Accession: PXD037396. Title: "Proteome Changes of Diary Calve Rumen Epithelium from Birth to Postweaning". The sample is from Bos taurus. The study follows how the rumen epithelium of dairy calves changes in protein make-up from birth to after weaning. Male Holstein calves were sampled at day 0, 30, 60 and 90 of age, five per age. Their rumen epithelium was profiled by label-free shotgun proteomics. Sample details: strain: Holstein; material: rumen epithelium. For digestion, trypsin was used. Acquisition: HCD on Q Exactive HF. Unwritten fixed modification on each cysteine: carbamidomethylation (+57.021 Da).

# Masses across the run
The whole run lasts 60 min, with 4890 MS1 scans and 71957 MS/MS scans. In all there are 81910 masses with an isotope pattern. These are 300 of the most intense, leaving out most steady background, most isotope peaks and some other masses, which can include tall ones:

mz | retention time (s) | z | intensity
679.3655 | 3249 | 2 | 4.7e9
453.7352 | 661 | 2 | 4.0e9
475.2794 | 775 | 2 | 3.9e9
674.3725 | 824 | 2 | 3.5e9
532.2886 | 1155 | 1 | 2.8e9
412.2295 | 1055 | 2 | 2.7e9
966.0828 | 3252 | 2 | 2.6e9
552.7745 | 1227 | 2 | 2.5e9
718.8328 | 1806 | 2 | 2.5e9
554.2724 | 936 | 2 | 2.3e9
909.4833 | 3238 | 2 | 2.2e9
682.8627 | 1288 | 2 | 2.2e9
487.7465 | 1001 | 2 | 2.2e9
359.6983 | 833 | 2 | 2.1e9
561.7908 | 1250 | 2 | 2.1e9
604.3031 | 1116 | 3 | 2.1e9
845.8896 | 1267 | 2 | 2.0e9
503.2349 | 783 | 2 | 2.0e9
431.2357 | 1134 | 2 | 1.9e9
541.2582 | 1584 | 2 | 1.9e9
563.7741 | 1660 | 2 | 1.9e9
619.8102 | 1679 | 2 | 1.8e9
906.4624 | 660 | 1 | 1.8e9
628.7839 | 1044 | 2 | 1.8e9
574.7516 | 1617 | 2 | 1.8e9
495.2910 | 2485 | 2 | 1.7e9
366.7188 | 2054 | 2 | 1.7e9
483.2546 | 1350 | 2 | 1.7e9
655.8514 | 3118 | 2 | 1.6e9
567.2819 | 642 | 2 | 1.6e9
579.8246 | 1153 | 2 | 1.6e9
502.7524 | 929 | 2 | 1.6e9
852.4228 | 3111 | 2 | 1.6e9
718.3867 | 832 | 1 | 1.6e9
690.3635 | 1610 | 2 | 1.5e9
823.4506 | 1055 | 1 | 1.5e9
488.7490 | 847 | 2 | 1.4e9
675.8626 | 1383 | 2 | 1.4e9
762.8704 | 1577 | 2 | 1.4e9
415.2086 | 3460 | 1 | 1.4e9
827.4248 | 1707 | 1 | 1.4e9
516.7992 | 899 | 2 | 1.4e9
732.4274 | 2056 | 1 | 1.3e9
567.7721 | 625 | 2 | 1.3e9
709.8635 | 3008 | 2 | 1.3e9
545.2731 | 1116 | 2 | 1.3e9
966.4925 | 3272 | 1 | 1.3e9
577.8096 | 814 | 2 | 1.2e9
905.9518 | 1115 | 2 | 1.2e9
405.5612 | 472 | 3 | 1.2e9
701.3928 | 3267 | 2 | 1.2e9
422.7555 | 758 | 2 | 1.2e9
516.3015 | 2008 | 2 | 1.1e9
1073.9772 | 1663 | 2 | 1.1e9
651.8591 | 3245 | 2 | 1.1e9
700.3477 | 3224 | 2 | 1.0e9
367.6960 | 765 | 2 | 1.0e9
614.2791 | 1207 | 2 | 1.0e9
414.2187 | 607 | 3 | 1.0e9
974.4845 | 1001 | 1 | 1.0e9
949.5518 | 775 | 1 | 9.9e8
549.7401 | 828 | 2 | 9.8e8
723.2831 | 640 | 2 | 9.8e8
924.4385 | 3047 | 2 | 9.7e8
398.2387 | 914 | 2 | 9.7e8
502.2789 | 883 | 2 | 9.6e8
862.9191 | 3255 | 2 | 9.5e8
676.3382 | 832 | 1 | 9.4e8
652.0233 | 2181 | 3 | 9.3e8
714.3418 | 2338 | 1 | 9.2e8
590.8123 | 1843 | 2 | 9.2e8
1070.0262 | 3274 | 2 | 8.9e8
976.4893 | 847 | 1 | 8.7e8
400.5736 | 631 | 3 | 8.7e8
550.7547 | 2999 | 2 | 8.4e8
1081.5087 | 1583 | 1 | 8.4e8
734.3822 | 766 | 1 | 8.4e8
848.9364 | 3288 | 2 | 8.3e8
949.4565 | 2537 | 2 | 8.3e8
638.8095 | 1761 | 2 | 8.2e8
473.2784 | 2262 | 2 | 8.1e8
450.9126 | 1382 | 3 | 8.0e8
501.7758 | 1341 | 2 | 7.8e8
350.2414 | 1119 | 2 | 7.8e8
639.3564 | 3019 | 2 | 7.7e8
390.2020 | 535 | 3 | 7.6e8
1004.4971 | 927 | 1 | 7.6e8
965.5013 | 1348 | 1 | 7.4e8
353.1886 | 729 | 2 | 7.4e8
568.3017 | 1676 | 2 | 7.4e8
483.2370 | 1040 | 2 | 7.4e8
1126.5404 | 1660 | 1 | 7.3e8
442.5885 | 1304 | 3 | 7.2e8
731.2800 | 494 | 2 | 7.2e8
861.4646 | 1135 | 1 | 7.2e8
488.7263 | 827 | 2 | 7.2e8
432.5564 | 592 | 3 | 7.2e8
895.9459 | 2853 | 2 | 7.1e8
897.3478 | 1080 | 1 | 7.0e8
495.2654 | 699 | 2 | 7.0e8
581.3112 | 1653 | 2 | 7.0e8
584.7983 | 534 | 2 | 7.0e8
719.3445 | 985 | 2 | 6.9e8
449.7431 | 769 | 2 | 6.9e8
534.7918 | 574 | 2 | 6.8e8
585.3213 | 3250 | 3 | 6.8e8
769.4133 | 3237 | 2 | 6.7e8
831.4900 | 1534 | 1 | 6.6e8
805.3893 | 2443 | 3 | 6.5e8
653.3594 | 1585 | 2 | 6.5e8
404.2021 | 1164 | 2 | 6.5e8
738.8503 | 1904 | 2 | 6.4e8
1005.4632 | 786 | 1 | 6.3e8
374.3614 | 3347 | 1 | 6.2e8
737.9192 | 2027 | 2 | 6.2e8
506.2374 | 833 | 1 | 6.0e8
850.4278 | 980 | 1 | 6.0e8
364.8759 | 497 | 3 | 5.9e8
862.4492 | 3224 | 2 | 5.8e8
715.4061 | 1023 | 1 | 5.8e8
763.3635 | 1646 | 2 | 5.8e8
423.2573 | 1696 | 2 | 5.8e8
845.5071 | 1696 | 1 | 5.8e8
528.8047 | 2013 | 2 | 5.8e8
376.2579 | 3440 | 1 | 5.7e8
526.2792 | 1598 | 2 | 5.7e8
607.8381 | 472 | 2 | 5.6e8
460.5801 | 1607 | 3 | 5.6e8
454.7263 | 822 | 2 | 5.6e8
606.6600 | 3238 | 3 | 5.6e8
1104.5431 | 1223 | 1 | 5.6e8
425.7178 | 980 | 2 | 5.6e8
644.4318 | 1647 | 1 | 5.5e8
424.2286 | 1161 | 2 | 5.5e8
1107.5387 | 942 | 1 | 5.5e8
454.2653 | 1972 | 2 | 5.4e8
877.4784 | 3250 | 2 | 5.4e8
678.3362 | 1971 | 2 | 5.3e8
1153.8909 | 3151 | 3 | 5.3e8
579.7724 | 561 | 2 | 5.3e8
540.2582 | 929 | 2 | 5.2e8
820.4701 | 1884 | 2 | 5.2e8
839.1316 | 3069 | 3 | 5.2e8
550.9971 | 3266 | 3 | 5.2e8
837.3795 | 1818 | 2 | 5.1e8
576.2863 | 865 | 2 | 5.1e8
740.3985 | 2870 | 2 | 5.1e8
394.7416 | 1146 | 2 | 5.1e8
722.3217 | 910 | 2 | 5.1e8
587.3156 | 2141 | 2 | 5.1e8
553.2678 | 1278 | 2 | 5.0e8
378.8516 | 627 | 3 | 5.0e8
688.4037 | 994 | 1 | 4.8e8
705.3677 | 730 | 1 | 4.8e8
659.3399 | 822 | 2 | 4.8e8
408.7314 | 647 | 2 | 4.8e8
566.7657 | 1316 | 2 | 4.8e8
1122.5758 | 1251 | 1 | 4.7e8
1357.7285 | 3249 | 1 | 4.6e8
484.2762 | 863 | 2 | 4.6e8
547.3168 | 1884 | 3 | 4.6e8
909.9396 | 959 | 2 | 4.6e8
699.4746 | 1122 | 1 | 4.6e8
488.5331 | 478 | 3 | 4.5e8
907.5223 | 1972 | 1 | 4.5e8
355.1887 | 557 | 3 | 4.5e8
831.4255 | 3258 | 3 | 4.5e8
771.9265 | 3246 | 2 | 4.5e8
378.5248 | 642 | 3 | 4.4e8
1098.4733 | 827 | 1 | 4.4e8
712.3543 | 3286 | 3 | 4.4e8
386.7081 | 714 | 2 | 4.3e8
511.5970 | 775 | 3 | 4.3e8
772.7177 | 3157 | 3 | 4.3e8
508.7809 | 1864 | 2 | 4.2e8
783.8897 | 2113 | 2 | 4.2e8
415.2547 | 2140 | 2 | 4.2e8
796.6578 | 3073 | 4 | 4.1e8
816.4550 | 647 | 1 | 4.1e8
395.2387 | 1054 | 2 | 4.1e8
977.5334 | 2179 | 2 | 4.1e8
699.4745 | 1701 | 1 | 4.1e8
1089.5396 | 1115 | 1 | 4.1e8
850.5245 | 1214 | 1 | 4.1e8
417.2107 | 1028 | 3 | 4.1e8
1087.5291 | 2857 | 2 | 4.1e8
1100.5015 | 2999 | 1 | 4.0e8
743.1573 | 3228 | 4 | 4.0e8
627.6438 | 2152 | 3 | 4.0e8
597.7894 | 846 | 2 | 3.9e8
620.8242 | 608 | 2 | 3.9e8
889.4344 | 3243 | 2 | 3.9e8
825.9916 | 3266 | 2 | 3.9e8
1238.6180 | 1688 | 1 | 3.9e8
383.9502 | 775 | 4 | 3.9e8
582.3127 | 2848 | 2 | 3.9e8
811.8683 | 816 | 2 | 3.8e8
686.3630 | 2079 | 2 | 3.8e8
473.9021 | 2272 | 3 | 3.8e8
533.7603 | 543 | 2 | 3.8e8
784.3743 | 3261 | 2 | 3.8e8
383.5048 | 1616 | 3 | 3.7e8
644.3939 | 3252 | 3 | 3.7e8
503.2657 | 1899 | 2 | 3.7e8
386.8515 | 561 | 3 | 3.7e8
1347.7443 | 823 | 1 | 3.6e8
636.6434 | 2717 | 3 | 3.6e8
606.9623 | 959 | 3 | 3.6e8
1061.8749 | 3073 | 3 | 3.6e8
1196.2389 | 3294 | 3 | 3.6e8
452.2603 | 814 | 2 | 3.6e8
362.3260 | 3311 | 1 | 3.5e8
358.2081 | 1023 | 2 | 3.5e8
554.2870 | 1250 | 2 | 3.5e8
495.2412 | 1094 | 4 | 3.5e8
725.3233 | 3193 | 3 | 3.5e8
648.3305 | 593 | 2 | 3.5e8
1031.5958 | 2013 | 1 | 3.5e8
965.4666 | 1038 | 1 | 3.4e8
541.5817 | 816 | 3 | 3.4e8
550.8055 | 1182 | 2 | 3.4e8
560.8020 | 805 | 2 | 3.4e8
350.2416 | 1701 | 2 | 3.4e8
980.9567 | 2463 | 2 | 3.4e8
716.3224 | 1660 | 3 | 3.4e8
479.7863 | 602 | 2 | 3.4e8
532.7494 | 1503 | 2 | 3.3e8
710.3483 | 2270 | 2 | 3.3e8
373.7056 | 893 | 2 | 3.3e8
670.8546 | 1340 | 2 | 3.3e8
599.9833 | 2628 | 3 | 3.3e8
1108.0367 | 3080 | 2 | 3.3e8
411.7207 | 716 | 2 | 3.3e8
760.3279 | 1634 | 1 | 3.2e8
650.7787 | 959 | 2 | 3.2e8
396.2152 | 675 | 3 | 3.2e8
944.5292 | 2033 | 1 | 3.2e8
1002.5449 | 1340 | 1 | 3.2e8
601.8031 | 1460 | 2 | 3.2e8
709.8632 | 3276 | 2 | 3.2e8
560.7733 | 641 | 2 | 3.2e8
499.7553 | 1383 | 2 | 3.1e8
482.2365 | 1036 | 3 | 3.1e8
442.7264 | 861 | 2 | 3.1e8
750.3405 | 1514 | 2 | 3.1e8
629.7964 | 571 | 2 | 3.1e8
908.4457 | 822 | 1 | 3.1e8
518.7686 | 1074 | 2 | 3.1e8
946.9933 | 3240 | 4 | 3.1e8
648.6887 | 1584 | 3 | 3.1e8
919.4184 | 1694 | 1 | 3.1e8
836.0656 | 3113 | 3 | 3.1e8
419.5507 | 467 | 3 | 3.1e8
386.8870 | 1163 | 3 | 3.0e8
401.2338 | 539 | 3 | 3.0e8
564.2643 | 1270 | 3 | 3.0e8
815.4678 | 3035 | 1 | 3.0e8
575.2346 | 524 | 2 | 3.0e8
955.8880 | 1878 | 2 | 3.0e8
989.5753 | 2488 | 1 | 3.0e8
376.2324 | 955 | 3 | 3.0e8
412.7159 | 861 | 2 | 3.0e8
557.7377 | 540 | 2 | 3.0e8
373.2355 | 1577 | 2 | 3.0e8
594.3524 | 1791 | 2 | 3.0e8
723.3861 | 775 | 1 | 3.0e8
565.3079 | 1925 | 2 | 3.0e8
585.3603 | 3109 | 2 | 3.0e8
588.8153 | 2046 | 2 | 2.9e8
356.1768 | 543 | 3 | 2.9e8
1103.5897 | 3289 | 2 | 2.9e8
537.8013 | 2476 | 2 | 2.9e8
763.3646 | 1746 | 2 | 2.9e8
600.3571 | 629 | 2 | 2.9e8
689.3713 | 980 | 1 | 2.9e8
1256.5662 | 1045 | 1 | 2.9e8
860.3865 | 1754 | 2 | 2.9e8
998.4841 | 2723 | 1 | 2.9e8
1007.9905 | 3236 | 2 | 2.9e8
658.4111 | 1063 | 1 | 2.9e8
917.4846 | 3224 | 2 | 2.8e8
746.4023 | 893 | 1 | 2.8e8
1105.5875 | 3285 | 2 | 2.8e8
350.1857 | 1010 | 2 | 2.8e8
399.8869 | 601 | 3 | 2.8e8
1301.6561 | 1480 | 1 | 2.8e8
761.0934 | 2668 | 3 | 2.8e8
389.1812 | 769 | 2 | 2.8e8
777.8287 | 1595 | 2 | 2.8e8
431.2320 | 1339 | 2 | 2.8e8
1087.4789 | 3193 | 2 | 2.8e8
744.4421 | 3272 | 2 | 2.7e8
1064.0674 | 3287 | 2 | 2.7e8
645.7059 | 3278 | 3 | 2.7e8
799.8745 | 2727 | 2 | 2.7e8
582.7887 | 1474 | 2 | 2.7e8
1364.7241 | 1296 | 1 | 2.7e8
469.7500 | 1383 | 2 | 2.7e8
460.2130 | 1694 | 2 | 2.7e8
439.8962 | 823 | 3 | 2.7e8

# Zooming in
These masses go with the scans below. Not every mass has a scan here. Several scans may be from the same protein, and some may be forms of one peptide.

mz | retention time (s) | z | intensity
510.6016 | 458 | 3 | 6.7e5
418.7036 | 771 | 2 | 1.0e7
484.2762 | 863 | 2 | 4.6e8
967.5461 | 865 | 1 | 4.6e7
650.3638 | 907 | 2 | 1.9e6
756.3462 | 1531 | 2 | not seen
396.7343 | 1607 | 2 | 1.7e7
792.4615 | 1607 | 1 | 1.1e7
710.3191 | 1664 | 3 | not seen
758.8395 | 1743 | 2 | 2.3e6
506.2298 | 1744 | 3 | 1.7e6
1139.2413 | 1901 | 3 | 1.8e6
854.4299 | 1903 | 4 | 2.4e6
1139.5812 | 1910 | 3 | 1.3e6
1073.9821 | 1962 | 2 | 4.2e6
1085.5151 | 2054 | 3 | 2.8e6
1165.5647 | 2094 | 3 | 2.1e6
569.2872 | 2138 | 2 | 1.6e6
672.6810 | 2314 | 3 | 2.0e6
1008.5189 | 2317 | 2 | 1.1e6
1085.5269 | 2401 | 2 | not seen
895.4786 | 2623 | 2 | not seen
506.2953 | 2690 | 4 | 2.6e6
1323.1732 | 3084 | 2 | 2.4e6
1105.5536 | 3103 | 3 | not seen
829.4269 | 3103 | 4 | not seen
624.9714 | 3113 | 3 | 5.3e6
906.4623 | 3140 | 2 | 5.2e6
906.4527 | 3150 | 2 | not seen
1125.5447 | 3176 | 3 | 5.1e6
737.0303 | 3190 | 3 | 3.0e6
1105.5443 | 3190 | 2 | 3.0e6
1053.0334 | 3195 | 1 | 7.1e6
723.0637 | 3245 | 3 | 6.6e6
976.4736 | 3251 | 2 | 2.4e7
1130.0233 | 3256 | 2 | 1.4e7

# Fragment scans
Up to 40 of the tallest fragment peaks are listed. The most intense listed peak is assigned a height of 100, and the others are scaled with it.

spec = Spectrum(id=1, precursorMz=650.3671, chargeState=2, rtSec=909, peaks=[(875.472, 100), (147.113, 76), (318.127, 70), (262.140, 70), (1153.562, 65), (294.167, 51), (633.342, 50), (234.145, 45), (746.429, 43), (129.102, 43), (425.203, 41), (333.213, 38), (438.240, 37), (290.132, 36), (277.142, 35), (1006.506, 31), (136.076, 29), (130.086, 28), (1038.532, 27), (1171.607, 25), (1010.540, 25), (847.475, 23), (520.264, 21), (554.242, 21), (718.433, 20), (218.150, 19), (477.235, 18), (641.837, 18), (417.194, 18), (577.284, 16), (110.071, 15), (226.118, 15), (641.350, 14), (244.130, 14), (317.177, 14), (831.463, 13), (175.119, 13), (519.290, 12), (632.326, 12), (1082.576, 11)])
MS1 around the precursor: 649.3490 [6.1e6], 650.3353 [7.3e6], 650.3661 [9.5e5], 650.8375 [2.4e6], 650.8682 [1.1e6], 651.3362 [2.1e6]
Candidate sequences:
1) KPGSVVAAATAEAK (confidence 60%)
2) something unlisted (confidence 40%)
Fragment matches: y1-H2O 129.102 | y1-NH3 130.086 | y1 147.113 | y2 218.150 | precursor-H2O²⁺ 641.350 | y9 831.463 | b12 1082.576

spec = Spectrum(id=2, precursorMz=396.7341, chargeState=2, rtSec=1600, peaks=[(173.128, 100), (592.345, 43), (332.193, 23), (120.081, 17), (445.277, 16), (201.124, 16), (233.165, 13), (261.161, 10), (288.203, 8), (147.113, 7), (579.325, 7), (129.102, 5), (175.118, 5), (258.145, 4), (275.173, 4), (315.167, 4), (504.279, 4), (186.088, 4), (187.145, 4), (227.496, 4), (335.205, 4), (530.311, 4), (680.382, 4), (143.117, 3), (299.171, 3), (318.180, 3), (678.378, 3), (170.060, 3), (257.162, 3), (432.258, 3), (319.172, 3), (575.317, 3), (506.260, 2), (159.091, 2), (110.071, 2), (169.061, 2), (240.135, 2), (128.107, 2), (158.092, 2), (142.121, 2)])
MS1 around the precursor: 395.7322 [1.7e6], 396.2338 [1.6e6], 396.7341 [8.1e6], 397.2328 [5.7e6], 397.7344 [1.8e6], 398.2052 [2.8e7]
Candidate sequences:
1) SLFLGQK (confidence 99%)
Fragment matches: immonium F 120.081 | y1-H2O 129.102 | y1 147.113 | int. GQ-CO 158.092 | a2 173.128 | int. GQ 186.088 | b2 201.124 | int. LF-CO 233.165 | y2-H2O 257.162 | y2-NH3 258.145 | int. LF 261.161 | y2 275.173 | int. LGQ 299.171 | y3-NH3 315.167 | int. FLG 318.180 | y3 332.193 | y4 445.277 | y5-NH3 575.317 | y5 592.345

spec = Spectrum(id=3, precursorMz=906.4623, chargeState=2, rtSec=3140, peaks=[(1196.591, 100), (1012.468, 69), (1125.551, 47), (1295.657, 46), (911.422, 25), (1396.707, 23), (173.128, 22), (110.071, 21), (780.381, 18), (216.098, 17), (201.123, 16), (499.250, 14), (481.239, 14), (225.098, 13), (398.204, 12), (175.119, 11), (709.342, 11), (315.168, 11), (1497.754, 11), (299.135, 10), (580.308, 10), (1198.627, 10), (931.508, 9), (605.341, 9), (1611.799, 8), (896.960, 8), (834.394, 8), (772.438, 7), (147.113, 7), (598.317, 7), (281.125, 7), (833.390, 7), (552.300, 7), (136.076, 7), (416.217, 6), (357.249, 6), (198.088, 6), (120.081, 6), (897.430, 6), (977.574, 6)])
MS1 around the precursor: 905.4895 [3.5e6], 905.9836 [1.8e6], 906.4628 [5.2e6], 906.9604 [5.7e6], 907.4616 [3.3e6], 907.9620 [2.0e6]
Candidate sequences:
1) TVNTTVAITMACFGVAR (confidence 99%)
Fragment matches: immonium F 120.081 | a2 173.128 | y1 175.119 | int. NT-H2O 198.088 | b2 201.123 | int. NT 216.098 | b3 315.168 | b4-H2O 398.204 | b4 416.217 | b5-H2O 499.250 | b6-H2O 598.317 | y6 709.342 | y7 780.381 | y8 911.422 | y9 1012.468 | y10 1125.551 | y11 1196.591 | y12 1295.657 | y13 1396.707 | y14 1497.754 | y15 1611.799

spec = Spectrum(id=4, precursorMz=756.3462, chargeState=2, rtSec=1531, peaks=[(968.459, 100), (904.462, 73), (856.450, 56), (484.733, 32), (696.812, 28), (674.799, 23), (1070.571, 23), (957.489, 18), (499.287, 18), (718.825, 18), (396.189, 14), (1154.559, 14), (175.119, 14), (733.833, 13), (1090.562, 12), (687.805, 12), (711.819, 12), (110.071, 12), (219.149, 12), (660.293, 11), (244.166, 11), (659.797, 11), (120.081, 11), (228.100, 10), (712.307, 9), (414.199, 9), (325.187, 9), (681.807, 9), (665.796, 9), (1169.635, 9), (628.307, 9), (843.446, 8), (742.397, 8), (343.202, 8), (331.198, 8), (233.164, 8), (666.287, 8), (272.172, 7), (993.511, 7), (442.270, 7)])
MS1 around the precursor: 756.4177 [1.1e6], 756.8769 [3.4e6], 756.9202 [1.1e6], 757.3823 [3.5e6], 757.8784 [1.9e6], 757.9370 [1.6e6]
Candidate sequences:
1) FVCNDDVYPGTPK (confidence 60%)
2) something unlisted (confidence 40%)
Fragment matches: immonium F 120.081 | a2 219.149 | y2 244.166 | y5 499.287

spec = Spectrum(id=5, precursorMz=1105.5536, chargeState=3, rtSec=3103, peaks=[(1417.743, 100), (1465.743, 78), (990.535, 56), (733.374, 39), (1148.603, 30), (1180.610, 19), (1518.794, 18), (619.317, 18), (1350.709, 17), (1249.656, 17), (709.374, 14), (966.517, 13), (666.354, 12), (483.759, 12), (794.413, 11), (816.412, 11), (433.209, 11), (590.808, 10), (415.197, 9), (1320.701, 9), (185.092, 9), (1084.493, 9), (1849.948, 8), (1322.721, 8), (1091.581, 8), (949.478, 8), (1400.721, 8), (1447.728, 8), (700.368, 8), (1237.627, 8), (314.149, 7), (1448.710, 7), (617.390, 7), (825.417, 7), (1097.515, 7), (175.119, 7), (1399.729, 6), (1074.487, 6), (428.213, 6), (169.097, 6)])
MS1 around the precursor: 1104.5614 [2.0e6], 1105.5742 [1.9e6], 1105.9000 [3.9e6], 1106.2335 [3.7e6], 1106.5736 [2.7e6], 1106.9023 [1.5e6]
Candidate sequences:
1) RPIHLSFDVDGLDPSFTPATGTPVQGGLTYR (confidence 90%)
Fragment matches: int. PA 169.097 | y1 175.119 | int. PS 185.092 | int. PATGT 428.213 | int. PSFT 433.209 | b8²⁺ 483.759 | b10²⁺ 590.808 | b5 617.390 | b11²⁺ 619.317 | y6 666.354 | y14-H2O²⁺ 700.368 | y14²⁺ 709.374 | b13²⁺ 733.374 | y7 794.413 | b15-H2O²⁺ 816.412 | b15²⁺ 825.417 | b17²⁺ 949.478 | b8 966.517 | y9 990.535 | y10 1091.581 | y11 1148.603 | b10 1180.610 | b11 1237.627 | y12 1249.656 | y13 1320.701 | a12 1322.721 | b12 1350.709 | y14-H2O 1399.729 | y14-NH3 1400.721 | y14 1417.743 | b13-H2O 1447.728 | b13-NH3 1448.710 | b13 1465.743 | y15 1518.794 | y18 1849.948

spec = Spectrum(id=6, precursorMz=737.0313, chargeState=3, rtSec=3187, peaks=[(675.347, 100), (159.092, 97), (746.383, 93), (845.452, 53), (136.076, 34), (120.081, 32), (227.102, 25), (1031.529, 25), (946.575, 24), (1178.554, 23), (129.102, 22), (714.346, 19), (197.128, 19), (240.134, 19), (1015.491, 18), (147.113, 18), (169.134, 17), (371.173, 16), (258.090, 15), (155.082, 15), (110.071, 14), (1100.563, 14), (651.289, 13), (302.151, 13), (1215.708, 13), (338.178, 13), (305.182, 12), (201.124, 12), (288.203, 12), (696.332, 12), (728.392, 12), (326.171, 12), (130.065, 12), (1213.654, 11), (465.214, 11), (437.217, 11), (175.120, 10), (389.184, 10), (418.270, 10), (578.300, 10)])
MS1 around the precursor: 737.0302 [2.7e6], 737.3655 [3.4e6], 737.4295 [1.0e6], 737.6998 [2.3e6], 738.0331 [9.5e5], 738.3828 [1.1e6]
Candidate sequences:
1) EKMPEVPGFYWVAPCISAK (confidence 99%)
Fragment matches: immonium F 120.081 | y1-H2O 129.102 | immonium Y 136.076 | y1 147.113 | int. PG 155.082 | immonium W 159.092 | int. VP-CO 169.134 | int. VP 197.128 | y2-NH3 201.124 | int. PE 227.102 | b2-H2O 240.134 | int. PC 258.090 | int. PGF 302.151 | y3 305.182 | int. PEV 326.171 | y6²⁺ 338.178 | b3-H2O 371.173 | b3 389.184 | y4 418.270 | int. PGFY 465.214 | y5 578.300 | int. PGFYW 651.289 | y6 675.347 | b6-H2O 696.332 | b6 714.346 | y7 746.383 | y8 845.452 | b9 1015.491 | y9 1031.529 | b10 1178.554

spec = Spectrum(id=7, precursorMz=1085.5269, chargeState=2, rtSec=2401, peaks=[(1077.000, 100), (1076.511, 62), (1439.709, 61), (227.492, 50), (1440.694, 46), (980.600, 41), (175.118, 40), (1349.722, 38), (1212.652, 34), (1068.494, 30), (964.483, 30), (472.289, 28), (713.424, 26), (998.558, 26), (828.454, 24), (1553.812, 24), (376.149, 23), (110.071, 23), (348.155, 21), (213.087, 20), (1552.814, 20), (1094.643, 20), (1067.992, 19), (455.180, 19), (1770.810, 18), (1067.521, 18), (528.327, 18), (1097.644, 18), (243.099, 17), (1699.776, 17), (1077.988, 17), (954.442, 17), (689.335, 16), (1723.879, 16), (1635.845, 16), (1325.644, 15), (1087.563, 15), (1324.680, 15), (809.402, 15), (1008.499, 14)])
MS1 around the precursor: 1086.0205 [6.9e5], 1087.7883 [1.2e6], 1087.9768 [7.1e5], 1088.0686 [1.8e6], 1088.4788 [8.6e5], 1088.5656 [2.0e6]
Candidate sequences:
1) SCSLSSAQHDVAVDLQPLSR (confidence 90%)
Fragment matches: immonium H 110.071 | y1 175.118 | y4 472.289 | y6 713.424 | y7 828.454 | y9 998.558 | precursor-H2O²⁺ 1076.511 | precursor-NH3²⁺ 1077.000 | y10 1097.644 | y11 1212.652 | y12 1349.722 | y15 1635.845

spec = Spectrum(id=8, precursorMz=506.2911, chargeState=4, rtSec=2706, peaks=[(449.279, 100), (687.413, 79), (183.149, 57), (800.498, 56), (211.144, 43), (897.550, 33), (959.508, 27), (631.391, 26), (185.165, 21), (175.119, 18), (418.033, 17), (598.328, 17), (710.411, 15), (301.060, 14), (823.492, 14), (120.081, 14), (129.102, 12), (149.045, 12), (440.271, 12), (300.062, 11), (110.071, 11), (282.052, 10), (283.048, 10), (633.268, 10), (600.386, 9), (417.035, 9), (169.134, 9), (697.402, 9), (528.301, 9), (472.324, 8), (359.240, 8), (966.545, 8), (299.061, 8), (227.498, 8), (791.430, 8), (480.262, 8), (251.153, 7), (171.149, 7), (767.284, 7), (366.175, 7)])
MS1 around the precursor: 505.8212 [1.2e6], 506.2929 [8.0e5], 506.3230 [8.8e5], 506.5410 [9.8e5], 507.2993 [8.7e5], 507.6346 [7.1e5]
Candidate sequences:
1) IVVEHLIMKPACPLFVR (confidence 90%)
Fragment matches: immonium H 110.071 | immonium F 120.081 | y1 175.119 | a2 185.165 | y8²⁺ 480.262 | y5 631.391 | y6 791.430 | y8 959.508
Another precursor seems to contribute: IPLSQLLAR [z=2] - b2 211.144 | y3 359.240 | y4 472.324 | y5 600.386 | y6 687.413 | y7 800.498 | y8 897.550

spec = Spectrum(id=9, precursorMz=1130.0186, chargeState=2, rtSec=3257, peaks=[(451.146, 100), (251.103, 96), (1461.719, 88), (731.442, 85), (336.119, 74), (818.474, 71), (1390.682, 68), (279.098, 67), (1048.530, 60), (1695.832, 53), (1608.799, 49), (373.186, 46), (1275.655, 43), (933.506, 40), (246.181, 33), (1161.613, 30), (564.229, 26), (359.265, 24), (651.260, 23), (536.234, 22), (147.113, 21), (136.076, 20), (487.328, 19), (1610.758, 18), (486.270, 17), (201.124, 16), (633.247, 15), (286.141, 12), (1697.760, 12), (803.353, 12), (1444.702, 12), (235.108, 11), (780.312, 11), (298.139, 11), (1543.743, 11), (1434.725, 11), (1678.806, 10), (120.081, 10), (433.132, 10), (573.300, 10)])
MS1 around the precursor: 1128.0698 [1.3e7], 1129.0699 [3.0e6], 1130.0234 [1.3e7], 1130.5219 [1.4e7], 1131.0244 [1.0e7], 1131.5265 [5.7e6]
Candidate sequences:
1) DYGDLSFADNLDDSPFQIVK (confidence 99%)
Fragment matches: immonium F 120.081 | immonium Y 136.076 | y1 147.113 | int. LS 201.124 | int. SF 235.108 | y2 246.181 | a2 251.103 | b2 279.098 | int. GDL 286.141 | b3 336.119 | y3 359.265 | int. PFQ 373.186 | b4-H2O 433.132 | b4 451.146 | int. PFQI 486.270 | y4 487.328 | a5 536.234 | b5 564.229 | b6-H2O 633.247 | b6 651.260 | y6 731.442 | b7-H2O 780.312 | y7 818.474 | y8 933.506 | y9 1048.530 | y10 1161.613 | y11 1275.655 | y12 1390.682 | y13-NH3 1444.702 | y13 1461.719 | y14 1608.799 | y15-NH3 1678.806 | y15 1695.832

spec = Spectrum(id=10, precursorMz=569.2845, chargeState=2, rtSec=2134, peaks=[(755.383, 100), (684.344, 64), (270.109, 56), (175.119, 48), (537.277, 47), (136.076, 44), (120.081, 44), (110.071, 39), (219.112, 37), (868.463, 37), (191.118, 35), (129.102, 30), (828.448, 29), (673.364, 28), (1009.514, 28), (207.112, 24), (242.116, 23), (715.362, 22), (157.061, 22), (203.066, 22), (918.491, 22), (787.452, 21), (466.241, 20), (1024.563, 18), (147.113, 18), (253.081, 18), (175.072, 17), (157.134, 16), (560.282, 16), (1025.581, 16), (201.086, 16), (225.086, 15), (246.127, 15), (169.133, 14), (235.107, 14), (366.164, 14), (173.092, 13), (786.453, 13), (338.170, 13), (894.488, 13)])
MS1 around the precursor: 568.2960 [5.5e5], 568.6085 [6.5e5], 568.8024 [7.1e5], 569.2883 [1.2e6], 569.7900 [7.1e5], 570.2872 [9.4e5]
Candidate sequences: none found

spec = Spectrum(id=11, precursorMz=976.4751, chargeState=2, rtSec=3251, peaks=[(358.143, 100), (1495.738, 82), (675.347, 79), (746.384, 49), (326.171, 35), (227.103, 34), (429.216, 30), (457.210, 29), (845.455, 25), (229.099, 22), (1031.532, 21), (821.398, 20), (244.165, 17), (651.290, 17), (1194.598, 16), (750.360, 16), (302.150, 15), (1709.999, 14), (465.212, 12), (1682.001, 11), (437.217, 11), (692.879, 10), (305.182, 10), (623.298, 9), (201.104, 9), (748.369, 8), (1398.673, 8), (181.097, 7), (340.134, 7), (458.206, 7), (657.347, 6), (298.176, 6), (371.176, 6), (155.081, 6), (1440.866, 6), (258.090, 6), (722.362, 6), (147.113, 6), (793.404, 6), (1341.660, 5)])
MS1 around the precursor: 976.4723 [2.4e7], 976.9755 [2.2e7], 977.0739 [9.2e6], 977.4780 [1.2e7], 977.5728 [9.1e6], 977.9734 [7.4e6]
Relative to scan 6, the neutral mass is about 257.14 Da lighter. Recurring here: that scan's y1, y3, y6, y7, y8 and y9. Shifted by that mass: that scan's b6 to 457.210 (b4 here).
Candidate sequences:
1) MPEVPGFYWVAPCISAK (confidence 99%)
Fragment matches: y1 147.113 | int. PG 155.081 | a2 201.104 | int. PE 227.103 | b2 229.099 | int. PC 258.090 | int. PGF 302.150 | y3 305.182 | int. PEV 326.171 | b3-H2O 340.134 | b3 358.143 | int. PCI 371.176 | a4 429.216 | b4 457.210 | int. PCIS 458.206 | int. PGFY 465.212 | int. PGFYW 651.290 | y6-H2O 657.347 | y6 675.347 | y7 746.384 | y13²⁺ 748.369 | int. PGFYWV 750.360 | y8 845.455 | y9 1031.532 | y10 1194.598 | y11 1341.660 | y12 1398.673 | y13 1495.738

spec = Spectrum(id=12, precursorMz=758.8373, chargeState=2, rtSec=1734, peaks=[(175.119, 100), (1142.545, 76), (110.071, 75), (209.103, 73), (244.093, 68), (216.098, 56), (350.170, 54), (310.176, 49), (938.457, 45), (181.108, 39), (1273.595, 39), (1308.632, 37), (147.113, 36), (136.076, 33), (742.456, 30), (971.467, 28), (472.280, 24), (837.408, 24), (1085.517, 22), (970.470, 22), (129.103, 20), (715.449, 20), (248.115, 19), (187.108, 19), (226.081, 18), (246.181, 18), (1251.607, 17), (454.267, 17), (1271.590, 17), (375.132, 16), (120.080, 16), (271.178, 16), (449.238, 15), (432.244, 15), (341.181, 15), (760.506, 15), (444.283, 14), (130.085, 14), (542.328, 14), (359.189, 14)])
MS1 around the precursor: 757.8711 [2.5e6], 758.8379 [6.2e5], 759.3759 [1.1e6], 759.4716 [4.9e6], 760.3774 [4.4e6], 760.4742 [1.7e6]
Candidate sequences:
1) NEMGFTEEEFKR (confidence 99%)
Fragment matches: immonium F 120.080 | y1 175.119 | a2 216.098 | b2-H2O 226.081 | b2 244.093 | b3 375.132 | y6 837.408 | y7 938.457 | y8 1085.517 | y9 1142.545 | y10 1273.595

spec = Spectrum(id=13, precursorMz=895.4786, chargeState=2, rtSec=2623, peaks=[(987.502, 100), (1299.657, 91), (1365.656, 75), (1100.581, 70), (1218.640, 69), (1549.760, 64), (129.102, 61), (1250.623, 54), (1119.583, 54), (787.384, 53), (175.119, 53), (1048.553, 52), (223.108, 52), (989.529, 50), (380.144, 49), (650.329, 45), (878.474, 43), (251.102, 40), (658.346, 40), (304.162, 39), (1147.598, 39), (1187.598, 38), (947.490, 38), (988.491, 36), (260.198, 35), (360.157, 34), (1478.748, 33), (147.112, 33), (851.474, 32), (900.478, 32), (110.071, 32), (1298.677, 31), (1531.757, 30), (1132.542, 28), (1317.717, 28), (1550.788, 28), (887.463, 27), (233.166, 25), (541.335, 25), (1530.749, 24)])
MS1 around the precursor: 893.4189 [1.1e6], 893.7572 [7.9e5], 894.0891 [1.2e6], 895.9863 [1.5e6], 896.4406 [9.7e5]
Candidate sequences:
1) LDMLVASAGTGGTITGVAR (confidence 90%)
Fragment matches: y1 175.119 | b3 360.157 | y11 989.529 | y13 1147.598 | y14 1218.640 | y15 1317.717

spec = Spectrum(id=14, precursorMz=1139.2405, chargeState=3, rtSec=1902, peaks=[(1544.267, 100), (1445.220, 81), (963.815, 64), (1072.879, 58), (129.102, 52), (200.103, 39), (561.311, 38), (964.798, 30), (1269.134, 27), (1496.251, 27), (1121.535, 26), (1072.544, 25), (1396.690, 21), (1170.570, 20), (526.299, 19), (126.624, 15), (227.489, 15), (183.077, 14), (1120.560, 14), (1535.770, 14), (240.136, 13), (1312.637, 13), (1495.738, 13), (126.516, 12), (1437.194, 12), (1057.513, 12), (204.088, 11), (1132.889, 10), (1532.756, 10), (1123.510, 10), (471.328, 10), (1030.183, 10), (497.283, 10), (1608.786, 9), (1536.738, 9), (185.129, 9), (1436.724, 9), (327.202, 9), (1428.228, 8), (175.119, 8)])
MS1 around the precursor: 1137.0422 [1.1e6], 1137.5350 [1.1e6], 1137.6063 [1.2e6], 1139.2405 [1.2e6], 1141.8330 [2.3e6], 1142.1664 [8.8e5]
Candidate sequences:
1) AQKPTPPASPTPQPAQERPPSSPVYEDAAPFR with an M+1 precursor (confidence 90%)
Fragment matches: y1 175.119 | b2-NH3 183.077 | b2 200.103 | int. AAP 240.136 | int. KPT 327.202 | b5 526.299 | y5 561.311 | y19²⁺ 1057.513 | y30³⁺ 1072.544 | y30³⁺ isotope 1072.879 | y20²⁺ 1121.535 | precursor-H2O³⁺ 1132.889 | y23²⁺ 1269.134 | y24²⁺ 1312.637 | y26²⁺ 1396.690 | y27-NH3²⁺ 1436.724 | y27²⁺ 1445.220 | y28²⁺ 1495.738 | y28²⁺ isotope 1496.251 | y14 1532.756 | y29-NH3²⁺ 1535.770 | y29²⁺ 1544.267

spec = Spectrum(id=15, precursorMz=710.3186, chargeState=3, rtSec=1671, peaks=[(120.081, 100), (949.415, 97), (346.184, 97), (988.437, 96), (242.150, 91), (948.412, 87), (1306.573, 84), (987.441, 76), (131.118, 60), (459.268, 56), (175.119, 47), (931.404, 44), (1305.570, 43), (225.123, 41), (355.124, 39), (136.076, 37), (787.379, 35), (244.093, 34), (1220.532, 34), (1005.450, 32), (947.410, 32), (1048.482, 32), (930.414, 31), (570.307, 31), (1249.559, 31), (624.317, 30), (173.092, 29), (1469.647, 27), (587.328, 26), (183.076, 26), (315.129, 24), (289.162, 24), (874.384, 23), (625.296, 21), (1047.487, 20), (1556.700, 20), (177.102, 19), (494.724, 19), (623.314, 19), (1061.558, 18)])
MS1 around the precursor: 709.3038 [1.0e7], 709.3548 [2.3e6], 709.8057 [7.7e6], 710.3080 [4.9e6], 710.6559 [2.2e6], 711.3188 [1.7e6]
Candidate sequences: no peptide assigned

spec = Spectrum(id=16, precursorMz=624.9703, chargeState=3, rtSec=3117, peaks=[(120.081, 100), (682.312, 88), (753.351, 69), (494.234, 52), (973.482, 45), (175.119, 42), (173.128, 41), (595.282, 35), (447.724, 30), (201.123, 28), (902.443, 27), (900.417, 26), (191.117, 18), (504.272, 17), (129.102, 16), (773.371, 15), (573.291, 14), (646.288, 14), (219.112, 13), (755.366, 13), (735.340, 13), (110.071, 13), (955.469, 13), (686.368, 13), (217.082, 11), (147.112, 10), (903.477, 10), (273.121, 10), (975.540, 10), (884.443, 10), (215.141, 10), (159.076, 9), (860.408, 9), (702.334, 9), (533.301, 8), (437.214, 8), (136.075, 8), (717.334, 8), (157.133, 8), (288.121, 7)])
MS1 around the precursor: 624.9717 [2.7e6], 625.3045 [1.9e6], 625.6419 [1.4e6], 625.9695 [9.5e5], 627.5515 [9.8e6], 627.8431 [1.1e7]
Candidate sequences:
1) SLDKEISEAFASTGFDR (confidence 99%)
Fragment matches: immonium F 120.081 | int. AS 159.076 | a2 173.128 | y1 175.119 | b2 201.123 | int. SE 217.082 | y3²⁺ 219.112 | y2-NH3 273.121 | int. SEA 288.121 | y3 437.214 | y4 494.234 | b5 573.291 | y5 595.282 | y6 682.312 | b6 686.368 | y7-H2O 735.340 | y7 753.351 | b8-H2O 884.443 | y8 900.417 | b8 902.443 | b9-H2O 955.469 | b9 973.482

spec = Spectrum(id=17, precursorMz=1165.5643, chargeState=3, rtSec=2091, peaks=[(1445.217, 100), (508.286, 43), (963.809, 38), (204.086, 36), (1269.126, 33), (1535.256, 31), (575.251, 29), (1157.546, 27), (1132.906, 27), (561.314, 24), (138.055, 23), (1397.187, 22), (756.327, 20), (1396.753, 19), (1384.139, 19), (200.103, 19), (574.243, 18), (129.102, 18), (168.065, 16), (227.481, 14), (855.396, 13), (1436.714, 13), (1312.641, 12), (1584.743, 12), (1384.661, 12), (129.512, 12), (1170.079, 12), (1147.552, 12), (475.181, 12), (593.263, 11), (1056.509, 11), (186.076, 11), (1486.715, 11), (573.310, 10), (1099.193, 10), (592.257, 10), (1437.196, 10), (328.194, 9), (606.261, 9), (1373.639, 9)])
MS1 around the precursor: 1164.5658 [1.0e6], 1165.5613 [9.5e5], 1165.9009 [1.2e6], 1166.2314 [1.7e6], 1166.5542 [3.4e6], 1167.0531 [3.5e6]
Candidate sequences:
1) AQKPT(ph)PPASPTPQPAQERPPSSPVYEDAAPFR (confidence 90%)
Fragment matches: b2 200.103 | b3 328.194 | b5-H3PO4 508.286 | y5 561.314 | b5 606.261 | y30³⁺ 1099.193 | precursor-H3PO4³⁺ 1132.906 | y10-NH3 1147.552 | b22-NH3²⁺ 1157.546 | y21²⁺ 1170.079 | y23²⁺ 1269.126 | y24²⁺ 1312.641 | y27-NH3²⁺ 1436.714 | y27²⁺ 1445.217 | y28-H3PO4²⁺ 1486.715 | y29-H3PO4²⁺ 1535.256

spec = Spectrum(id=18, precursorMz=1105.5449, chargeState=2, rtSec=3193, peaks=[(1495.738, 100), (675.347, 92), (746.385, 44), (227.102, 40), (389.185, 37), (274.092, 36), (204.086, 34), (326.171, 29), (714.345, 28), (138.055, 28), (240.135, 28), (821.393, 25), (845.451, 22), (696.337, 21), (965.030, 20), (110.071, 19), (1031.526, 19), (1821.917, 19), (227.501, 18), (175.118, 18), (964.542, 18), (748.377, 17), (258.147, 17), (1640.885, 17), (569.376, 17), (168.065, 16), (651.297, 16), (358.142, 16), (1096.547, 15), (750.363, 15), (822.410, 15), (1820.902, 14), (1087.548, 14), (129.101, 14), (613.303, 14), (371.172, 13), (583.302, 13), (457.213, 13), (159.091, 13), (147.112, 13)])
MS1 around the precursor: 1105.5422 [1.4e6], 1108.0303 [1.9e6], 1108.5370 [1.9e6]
Candidate sequences:
1) EKMPEVPGFYWVAPCISAK with an M+1 precursor (confidence 90%)
Fragment matches: y1-H2O 129.101 | y1 147.112 | immonium W 159.091 | int. PE 227.102 | b2-H2O 240.135 | b2 258.147 | int. PEV 326.171 | int. MPE 358.142 | b3-H2O 371.172 | b3 389.185 | int. MPEV 457.213 | y6 675.347 | b6-H2O 696.337 | b6 714.345 | y7 746.385 | y13²⁺ 748.377 | int. PGFYWV 750.363 | y8 845.451 | y9 1031.526 | y13 1495.738 | y16 1820.902 | y16 isotope 1821.917

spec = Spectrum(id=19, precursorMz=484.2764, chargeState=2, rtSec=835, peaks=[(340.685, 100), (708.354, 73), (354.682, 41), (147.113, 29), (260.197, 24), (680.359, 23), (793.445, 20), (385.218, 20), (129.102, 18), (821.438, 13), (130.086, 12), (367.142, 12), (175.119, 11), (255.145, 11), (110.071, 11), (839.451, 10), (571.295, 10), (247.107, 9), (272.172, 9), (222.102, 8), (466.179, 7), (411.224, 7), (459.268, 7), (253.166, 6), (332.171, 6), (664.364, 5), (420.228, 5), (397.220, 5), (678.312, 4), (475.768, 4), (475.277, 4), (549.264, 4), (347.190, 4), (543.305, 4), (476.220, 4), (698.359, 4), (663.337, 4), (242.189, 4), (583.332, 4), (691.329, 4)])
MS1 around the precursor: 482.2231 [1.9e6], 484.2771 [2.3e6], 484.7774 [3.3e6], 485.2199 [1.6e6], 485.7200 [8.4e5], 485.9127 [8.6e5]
Candidate sequences:
1) IRDWHLK (confidence 99%)
Fragment matches: immonium H 110.071 | y1-H2O 129.102 | y1-NH3 130.086 | y1 147.113 | b2-NH3 253.166 | y2 260.197 | b5²⁺ 354.682 | b3 385.218 | b6²⁺ 411.224 | precursor-NH3²⁺ 475.768 | a4 543.305 | b4 571.295 | y4 583.332 | a5 680.359 | b5-NH3 691.329 | y5 698.359 | b5 708.354 | a6 793.445 | b6 821.438

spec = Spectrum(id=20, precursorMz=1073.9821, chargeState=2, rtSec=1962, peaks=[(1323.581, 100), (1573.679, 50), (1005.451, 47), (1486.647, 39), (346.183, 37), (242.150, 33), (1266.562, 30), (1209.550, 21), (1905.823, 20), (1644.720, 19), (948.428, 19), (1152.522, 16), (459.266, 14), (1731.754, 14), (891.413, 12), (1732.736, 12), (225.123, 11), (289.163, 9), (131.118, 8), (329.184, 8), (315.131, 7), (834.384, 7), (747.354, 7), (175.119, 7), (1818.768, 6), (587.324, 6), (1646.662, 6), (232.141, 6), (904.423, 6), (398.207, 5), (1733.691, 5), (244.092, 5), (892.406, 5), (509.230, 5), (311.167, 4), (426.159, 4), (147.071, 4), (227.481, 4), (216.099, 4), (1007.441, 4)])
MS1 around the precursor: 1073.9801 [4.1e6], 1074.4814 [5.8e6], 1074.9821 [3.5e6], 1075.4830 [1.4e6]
Candidate sequences:
1) LQSSSASYGGGFGGGSCQLGGGR (confidence 99%)
Fragment matches: y1 175.119 | int. QS 216.099 | b2-NH3 225.123 | y2 232.141 | b2 242.150 | y3 289.163 | b3-H2O 311.167 | b3 329.184 | y4 346.183 | b4-H2O 398.207 | y5 459.266 | y6 587.324 | y7 747.354 | y8 834.384 | y9 891.413 | y10 948.428 | y11 1005.451 | y12 1152.522 | y13 1209.550 | y14 1266.562 | y15 1323.581 | y16 1486.647 | y17 1573.679 | y18 1644.720 | y19 1731.754 | y20 1818.768 | y21 1905.823

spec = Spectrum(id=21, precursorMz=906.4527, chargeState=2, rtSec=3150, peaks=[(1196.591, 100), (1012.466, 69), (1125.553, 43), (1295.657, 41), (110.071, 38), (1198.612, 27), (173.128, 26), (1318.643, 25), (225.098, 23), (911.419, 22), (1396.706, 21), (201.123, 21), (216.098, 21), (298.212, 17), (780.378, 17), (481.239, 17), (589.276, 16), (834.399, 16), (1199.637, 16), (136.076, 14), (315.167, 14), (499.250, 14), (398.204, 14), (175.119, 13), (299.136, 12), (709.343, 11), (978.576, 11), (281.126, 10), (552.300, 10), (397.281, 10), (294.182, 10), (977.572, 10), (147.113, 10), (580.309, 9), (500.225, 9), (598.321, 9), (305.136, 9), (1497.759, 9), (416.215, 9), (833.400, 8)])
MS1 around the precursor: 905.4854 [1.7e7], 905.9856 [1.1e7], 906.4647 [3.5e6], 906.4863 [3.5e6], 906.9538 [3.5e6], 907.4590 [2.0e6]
Same precursor as scan 3 and at about the same time. Recurring here: that scan's y7, y8, y9, y10, y11, y12, y13 and y14.
Candidate sequences:
1) TVNTTVAITMACFGVAR (confidence 90%)
Fragment matches: a2 173.128 | y1 175.119 | b2 201.123 | int. NT 216.098 | b3 315.167 | b4-H2O 398.204 | b4 416.215 | b5-H2O 499.250 | b6-H2O 598.321 | y6 709.343 | y7 780.378 | y8 911.419 | y9 1012.466 | y10 1125.553 | y11 1196.591 | y12 1295.657 | y13 1396.706 | y14 1497.759

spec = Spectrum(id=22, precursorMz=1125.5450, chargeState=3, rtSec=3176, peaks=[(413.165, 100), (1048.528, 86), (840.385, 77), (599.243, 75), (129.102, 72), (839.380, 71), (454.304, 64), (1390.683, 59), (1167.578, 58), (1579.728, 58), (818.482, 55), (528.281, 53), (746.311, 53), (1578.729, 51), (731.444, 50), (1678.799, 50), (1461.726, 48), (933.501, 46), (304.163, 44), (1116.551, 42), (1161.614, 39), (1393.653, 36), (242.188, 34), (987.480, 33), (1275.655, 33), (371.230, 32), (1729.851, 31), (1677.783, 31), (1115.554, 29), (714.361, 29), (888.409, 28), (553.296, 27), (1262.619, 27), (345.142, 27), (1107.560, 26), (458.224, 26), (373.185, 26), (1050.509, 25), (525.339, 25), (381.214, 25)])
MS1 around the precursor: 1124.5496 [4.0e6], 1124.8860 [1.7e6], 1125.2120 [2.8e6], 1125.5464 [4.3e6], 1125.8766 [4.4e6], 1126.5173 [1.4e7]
Candidate sequences:
1) LKELECDVKDYGDLSFADNLDDSPFQIVK with an M+1 precursor (confidence 99%)
Fragment matches: y1-H2O 129.102 | b2 242.188 | b3 371.230 | int. PFQ 373.185 | int. DVKD 458.224 | y6 731.444 | y7 818.482 | b7 888.409 | y8 933.501 | b8 987.480 | y9 1048.528 | y10 1161.614 | y11 1275.655 | y12 1390.683 | b11 1393.653 | y13 1461.726 | b14 1678.799

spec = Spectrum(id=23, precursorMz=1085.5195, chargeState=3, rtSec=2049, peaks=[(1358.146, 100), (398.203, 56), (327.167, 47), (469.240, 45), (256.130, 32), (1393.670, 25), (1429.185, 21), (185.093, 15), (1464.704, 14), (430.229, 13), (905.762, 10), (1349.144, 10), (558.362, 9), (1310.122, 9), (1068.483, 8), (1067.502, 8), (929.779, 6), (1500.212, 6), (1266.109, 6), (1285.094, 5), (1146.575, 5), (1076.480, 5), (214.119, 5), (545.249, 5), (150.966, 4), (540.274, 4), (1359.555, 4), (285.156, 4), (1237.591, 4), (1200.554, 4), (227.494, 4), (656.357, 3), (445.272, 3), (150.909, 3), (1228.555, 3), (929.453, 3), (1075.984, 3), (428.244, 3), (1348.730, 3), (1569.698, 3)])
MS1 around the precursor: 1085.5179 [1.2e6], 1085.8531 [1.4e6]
Candidate sequences:
1) (ac)-AAAAAAAPSGGGGGGEEERLEEKSEEQDLQGLK (confidence 90%)
Fragment matches: b2 185.093 | int. AAA 214.119 | b3 256.130 | int. AAAA 285.156 | b4 327.167 | b5 398.203 | y4-NH3 428.244 | y4 445.272 | b6 469.240 | b7 540.274 | y5 558.362 | y6-NH3 656.357 | y10 1146.575 | y22-NH3²⁺ 1200.554 | y23²⁺ 1237.591 | y24²⁺ 1266.109 | y26-H2O²⁺ 1349.144 | y26²⁺ 1358.146 | y27²⁺ 1393.670 | y28²⁺ 1429.185 | y29²⁺ 1464.704 | y30²⁺ 1500.212

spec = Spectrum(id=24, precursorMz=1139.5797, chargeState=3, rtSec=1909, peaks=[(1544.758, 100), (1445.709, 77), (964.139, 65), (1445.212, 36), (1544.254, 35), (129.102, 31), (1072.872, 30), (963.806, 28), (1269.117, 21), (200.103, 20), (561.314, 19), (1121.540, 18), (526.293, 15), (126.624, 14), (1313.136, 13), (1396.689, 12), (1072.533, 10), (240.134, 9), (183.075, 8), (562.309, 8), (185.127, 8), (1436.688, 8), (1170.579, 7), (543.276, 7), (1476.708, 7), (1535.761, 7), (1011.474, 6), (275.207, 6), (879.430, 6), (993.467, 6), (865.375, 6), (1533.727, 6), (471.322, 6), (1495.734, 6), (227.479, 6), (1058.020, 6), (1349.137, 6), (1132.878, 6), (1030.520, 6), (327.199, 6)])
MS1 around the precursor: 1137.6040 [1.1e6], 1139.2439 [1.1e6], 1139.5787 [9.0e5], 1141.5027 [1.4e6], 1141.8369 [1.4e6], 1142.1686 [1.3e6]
Candidate sequences:
1) AQKPTPPASPTPQPAQERPPSSPVYEDAAPFR with an M+2 precursor (confidence 90%)
Fragment matches: b2-NH3 183.075 | b2 200.103 | int. AAP 240.134 | int. KPT 327.199 | b5 526.293 | y5 561.314 | b20-NH3²⁺ 1030.520 | y30³⁺ 1072.533 | y30³⁺ isotope 1072.872 | y20²⁺ 1121.540 | y23²⁺ 1269.117 | y26²⁺ 1396.689 | y27-NH3²⁺ 1436.688 | y27²⁺ 1445.212 | y27²⁺ isotope 1445.709 | y28²⁺ 1495.734 | y29-NH3²⁺ 1535.761 | y29²⁺ 1544.254 | y29²⁺ isotope 1544.758

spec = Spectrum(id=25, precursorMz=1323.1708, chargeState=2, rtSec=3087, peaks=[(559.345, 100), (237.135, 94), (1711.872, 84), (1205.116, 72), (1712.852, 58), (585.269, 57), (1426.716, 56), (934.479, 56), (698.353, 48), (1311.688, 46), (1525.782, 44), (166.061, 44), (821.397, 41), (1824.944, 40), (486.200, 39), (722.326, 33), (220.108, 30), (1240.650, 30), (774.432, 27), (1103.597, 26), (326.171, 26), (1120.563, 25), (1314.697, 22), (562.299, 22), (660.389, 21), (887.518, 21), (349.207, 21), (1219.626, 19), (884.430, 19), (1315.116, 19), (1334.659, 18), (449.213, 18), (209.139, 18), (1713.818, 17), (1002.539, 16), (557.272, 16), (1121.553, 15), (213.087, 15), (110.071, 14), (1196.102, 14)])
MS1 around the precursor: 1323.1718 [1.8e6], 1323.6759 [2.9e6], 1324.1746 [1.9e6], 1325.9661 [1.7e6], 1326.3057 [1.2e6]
Candidate sequences:
1) VHPDLCVIWVDAHTDINTPLTTK (confidence 99%)
Fragment matches: immonium H 110.071 | a2 209.139 | int. PD 213.087 | b2 237.135 | int. PDL 326.171 | y3 349.207 | b4 449.213 | int. PDLC 486.200 | y5 559.345 | b5 562.299 | int. PDLCV 585.269 | y6 660.389 | int. PDLCVI 698.353 | b6 722.326 | y7 774.432 | b7 821.397 | y8 887.518 | b8 934.479 | y9 1002.539 | y10 1103.597 | b9 1120.563 | y21-H2O²⁺ 1196.102 | y21²⁺ 1205.116 | b10 1219.626 | y11 1240.650 | y12 1311.688 | b11 1334.659 | y13 1426.716 | y14 1525.782 | y15 1711.872 | y16 1824.944

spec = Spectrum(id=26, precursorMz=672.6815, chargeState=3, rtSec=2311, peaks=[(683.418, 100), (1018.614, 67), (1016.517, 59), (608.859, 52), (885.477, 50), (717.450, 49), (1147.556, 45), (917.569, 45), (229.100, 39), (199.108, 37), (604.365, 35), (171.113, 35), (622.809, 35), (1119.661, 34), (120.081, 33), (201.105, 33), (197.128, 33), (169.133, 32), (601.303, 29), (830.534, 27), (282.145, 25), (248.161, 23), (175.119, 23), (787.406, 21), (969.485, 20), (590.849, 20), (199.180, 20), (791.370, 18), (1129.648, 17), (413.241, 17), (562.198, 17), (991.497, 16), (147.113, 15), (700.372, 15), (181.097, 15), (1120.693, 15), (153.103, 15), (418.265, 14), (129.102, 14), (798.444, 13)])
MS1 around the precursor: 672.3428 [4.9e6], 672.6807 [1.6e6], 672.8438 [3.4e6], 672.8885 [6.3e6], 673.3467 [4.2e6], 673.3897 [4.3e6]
Candidate sequences:
1) LLQEHGSIFGFSVSHTTR (confidence 90%)
Fragment matches: immonium F 120.081 | y1 175.119 | a2 199.180 | y5 601.303 | y6 700.372 | y7 787.406 | y9 991.497
Another precursor seems to contribute: GAPTTSLISVAVTK [z=2] - y1 147.113 | y2 248.161 | y4 418.265 | y6 604.365 | y7 717.450 | y8 830.534 | y9 917.569 | y10 1018.614 | y11 1119.661

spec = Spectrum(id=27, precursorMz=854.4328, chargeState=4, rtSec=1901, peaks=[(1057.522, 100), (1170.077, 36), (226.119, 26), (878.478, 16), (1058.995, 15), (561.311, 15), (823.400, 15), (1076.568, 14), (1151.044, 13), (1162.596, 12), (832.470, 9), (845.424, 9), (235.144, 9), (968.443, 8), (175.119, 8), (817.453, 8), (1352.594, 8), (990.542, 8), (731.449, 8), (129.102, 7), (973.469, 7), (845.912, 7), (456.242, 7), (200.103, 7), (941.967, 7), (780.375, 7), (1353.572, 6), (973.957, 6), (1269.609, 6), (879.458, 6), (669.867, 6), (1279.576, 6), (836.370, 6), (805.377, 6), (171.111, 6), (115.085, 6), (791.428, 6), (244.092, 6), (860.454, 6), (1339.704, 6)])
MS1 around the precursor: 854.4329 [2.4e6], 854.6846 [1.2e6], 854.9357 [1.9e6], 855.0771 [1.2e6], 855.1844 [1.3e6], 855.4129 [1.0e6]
Against scan 17, this peptide measures about 79.97 Da lighter. The peaks in common include that scan's b2, y5 and y21²⁺.
Candidate sequences:
1) AQKPTPPASPTPQPAQERPPSSPVYEDAAPFR (confidence 90%)
Fragment matches: y1 175.119 | b2 200.103 | int. PQ 226.119 | y5 561.311 | y21³⁺ 780.375 | b8 791.428 | y7 805.377 | b9-H2O 860.454 | b9 878.478 | y8 968.443 | y17²⁺ 973.469 | y19²⁺ 1057.522 | b11 1076.568 | y21²⁺ 1170.077

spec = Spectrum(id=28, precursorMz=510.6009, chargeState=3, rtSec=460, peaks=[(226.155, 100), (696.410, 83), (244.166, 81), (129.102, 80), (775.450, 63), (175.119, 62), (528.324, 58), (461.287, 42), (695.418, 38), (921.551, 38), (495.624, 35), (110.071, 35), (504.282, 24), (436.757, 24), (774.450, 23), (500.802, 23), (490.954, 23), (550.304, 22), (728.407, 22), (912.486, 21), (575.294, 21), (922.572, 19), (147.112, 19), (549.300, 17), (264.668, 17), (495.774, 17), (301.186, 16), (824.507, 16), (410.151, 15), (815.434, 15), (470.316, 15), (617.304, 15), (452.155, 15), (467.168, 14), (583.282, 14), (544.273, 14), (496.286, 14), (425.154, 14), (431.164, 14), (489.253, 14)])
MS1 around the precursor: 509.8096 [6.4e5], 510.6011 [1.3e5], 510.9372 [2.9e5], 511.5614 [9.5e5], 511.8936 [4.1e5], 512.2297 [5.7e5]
Candidate sequences:
1) KICSQPSAEPQKR with an M+1 precursor (confidence 99%)
Fragment matches: y1 175.119 | y4²⁺ 264.668 | b4 489.253 | y4 528.324 | b5 617.304 | y6 728.407 | y7 815.434 | y8 912.486

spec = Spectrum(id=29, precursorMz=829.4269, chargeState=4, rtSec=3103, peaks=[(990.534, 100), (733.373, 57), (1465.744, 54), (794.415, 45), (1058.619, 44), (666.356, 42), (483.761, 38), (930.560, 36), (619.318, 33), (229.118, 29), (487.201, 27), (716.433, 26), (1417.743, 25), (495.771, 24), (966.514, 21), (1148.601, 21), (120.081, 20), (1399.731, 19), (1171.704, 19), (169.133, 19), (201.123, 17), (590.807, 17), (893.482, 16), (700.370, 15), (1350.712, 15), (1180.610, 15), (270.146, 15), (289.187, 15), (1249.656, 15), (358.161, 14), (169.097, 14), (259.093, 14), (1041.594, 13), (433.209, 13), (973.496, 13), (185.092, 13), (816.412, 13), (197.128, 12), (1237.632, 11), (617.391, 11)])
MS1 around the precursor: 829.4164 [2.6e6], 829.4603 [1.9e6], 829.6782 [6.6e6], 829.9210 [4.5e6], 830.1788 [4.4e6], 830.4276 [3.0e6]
Same neutral mass as scan 5, at another charge and at about the same time. Recurring here: scan 5's b13, b13²⁺, y6, y7, y9, y11, y12 and y14.
Candidate sequences:
1) RPIHLSFDVDGLDPSFTPATGTPVQGGLTYR (confidence 90%)
Fragment matches: immonium F 120.081 | int. PA 169.097 | int. PV-CO 169.133 | int. PS 185.092 | int. PV 197.128 | int. LS 201.123 | int. LD 229.118 | int. TPA 270.146 | int. PSFT 433.209 | b8²⁺ 483.761 | y9²⁺ 495.771 | b10²⁺ 590.807 | b5 617.391 | b11²⁺ 619.318 | y6 666.356 | y14-H2O²⁺ 700.370 | b13²⁺ 733.373 | y7 794.415 | b15-H2O²⁺ 816.412 | y8 893.482 | b8 966.514 | y9 990.534 | y11 1148.601 | b10 1180.610 | b11 1237.632 | y12 1249.656 | b12 1350.712 | y14-H2O 1399.731 | y14 1417.743 | b13 1465.744

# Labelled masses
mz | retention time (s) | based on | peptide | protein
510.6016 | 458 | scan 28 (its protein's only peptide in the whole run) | KICSQPSAEPQKR with an M+1 precursor | SURF6 (rests on one peptide)
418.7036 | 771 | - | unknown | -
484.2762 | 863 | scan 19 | IRDWHLK | KRT13
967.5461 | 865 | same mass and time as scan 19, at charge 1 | IRDWHLK | KRT13
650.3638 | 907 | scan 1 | KPGSVVAAATAEAK (uncertain) | MECP2, if the peptide is right
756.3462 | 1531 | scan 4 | FVCNDDVYPGTPK (uncertain) | IGF2R, if the peptide is right
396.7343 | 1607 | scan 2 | SLFLGQK | MACROH2A1
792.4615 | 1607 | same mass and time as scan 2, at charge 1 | SLFLGQK | MACROH2A1
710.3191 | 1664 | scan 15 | unknown | -
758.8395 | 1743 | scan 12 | NEMGFTEEEFKR | ADA
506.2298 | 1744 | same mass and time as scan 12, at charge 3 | NEMGFTEEEFKR | ADA
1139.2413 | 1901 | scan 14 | AQKPTPPASPTPQPAQERPPSSPVYEDAAPFR with an M+1 precursor | CTTN
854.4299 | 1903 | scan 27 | AQKPTPPASPTPQPAQERPPSSPVYEDAAPFR | CTTN
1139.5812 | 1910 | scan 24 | AQKPTPPASPTPQPAQERPPSSPVYEDAAPFR with an M+2 precursor | CTTN
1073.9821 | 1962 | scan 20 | LQSSSASYGGGFGGGSCQLGGGR | KRT13
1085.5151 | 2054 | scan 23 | (ac)-AAAAAAAPSGGGGGGEEERLEEKSEEQDLQGLK | MECP2
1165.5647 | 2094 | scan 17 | AQKPT(ph)PPASPTPQPAQERPPSSPVYEDAAPFR | CTTN
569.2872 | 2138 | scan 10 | unknown | -
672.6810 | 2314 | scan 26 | LLQEHGSIFGFSVSHTTR | GUK1
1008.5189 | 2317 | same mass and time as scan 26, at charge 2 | LLQEHGSIFGFSVSHTTR | GUK1
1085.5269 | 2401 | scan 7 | SCSLSSAQHDVAVDLQPLSR | IGF2R
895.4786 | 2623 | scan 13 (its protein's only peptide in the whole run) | LDMLVASAGTGGTITGVAR | CBS (rests on one peptide)
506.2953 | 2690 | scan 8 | IVVEHLIMKPACPLFVR | TMEM33
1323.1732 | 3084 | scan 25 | VHPDLCVIWVDAHTDINTPLTTK | ARG1
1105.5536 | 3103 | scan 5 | RPIHLSFDVDGLDPSFTPATGTPVQGGLTYR | ARG1
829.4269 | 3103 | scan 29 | RPIHLSFDVDGLDPSFTPATGTPVQGGLTYR | ARG1
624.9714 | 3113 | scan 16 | SLDKEISEAFASTGFDR | BCL2L13
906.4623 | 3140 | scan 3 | TVNTTVAITMACFGVAR | ARG1
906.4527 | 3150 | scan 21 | TVNTTVAITMACFGVAR | ARG1
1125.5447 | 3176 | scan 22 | LKELECDVKDYGDLSFADNLDDSPFQIVK with an M+1 precursor | ARG1
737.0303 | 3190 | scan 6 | EKMPEVPGFYWVAPCISAK | ARG1
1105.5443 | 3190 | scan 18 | EKMPEVPGFYWVAPCISAK with an M+1 precursor | ARG1
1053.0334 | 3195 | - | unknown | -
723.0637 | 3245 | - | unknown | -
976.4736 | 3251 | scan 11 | MPEVPGFYWVAPCISAK | ARG1
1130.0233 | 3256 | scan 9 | DYGDLSFADNLDDSPFQIVK | ARG1

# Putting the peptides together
- Scans 3, 5, 6, 9, 11, 18, 21, 22, 25 and 29: 7 peptides of Arginase-1 (ARG1, Q2KJ64). These scans cover residues 40-68, 114-136, 154-172, 225-255 and 292-308 of its 322 residues.
- Scans 19 and 20: 2 peptides of IF rod domain-containing protein (KRT13, A0A3Q1LJB2). These scans cover residues 5-27 and 132-138 of its 415 residues.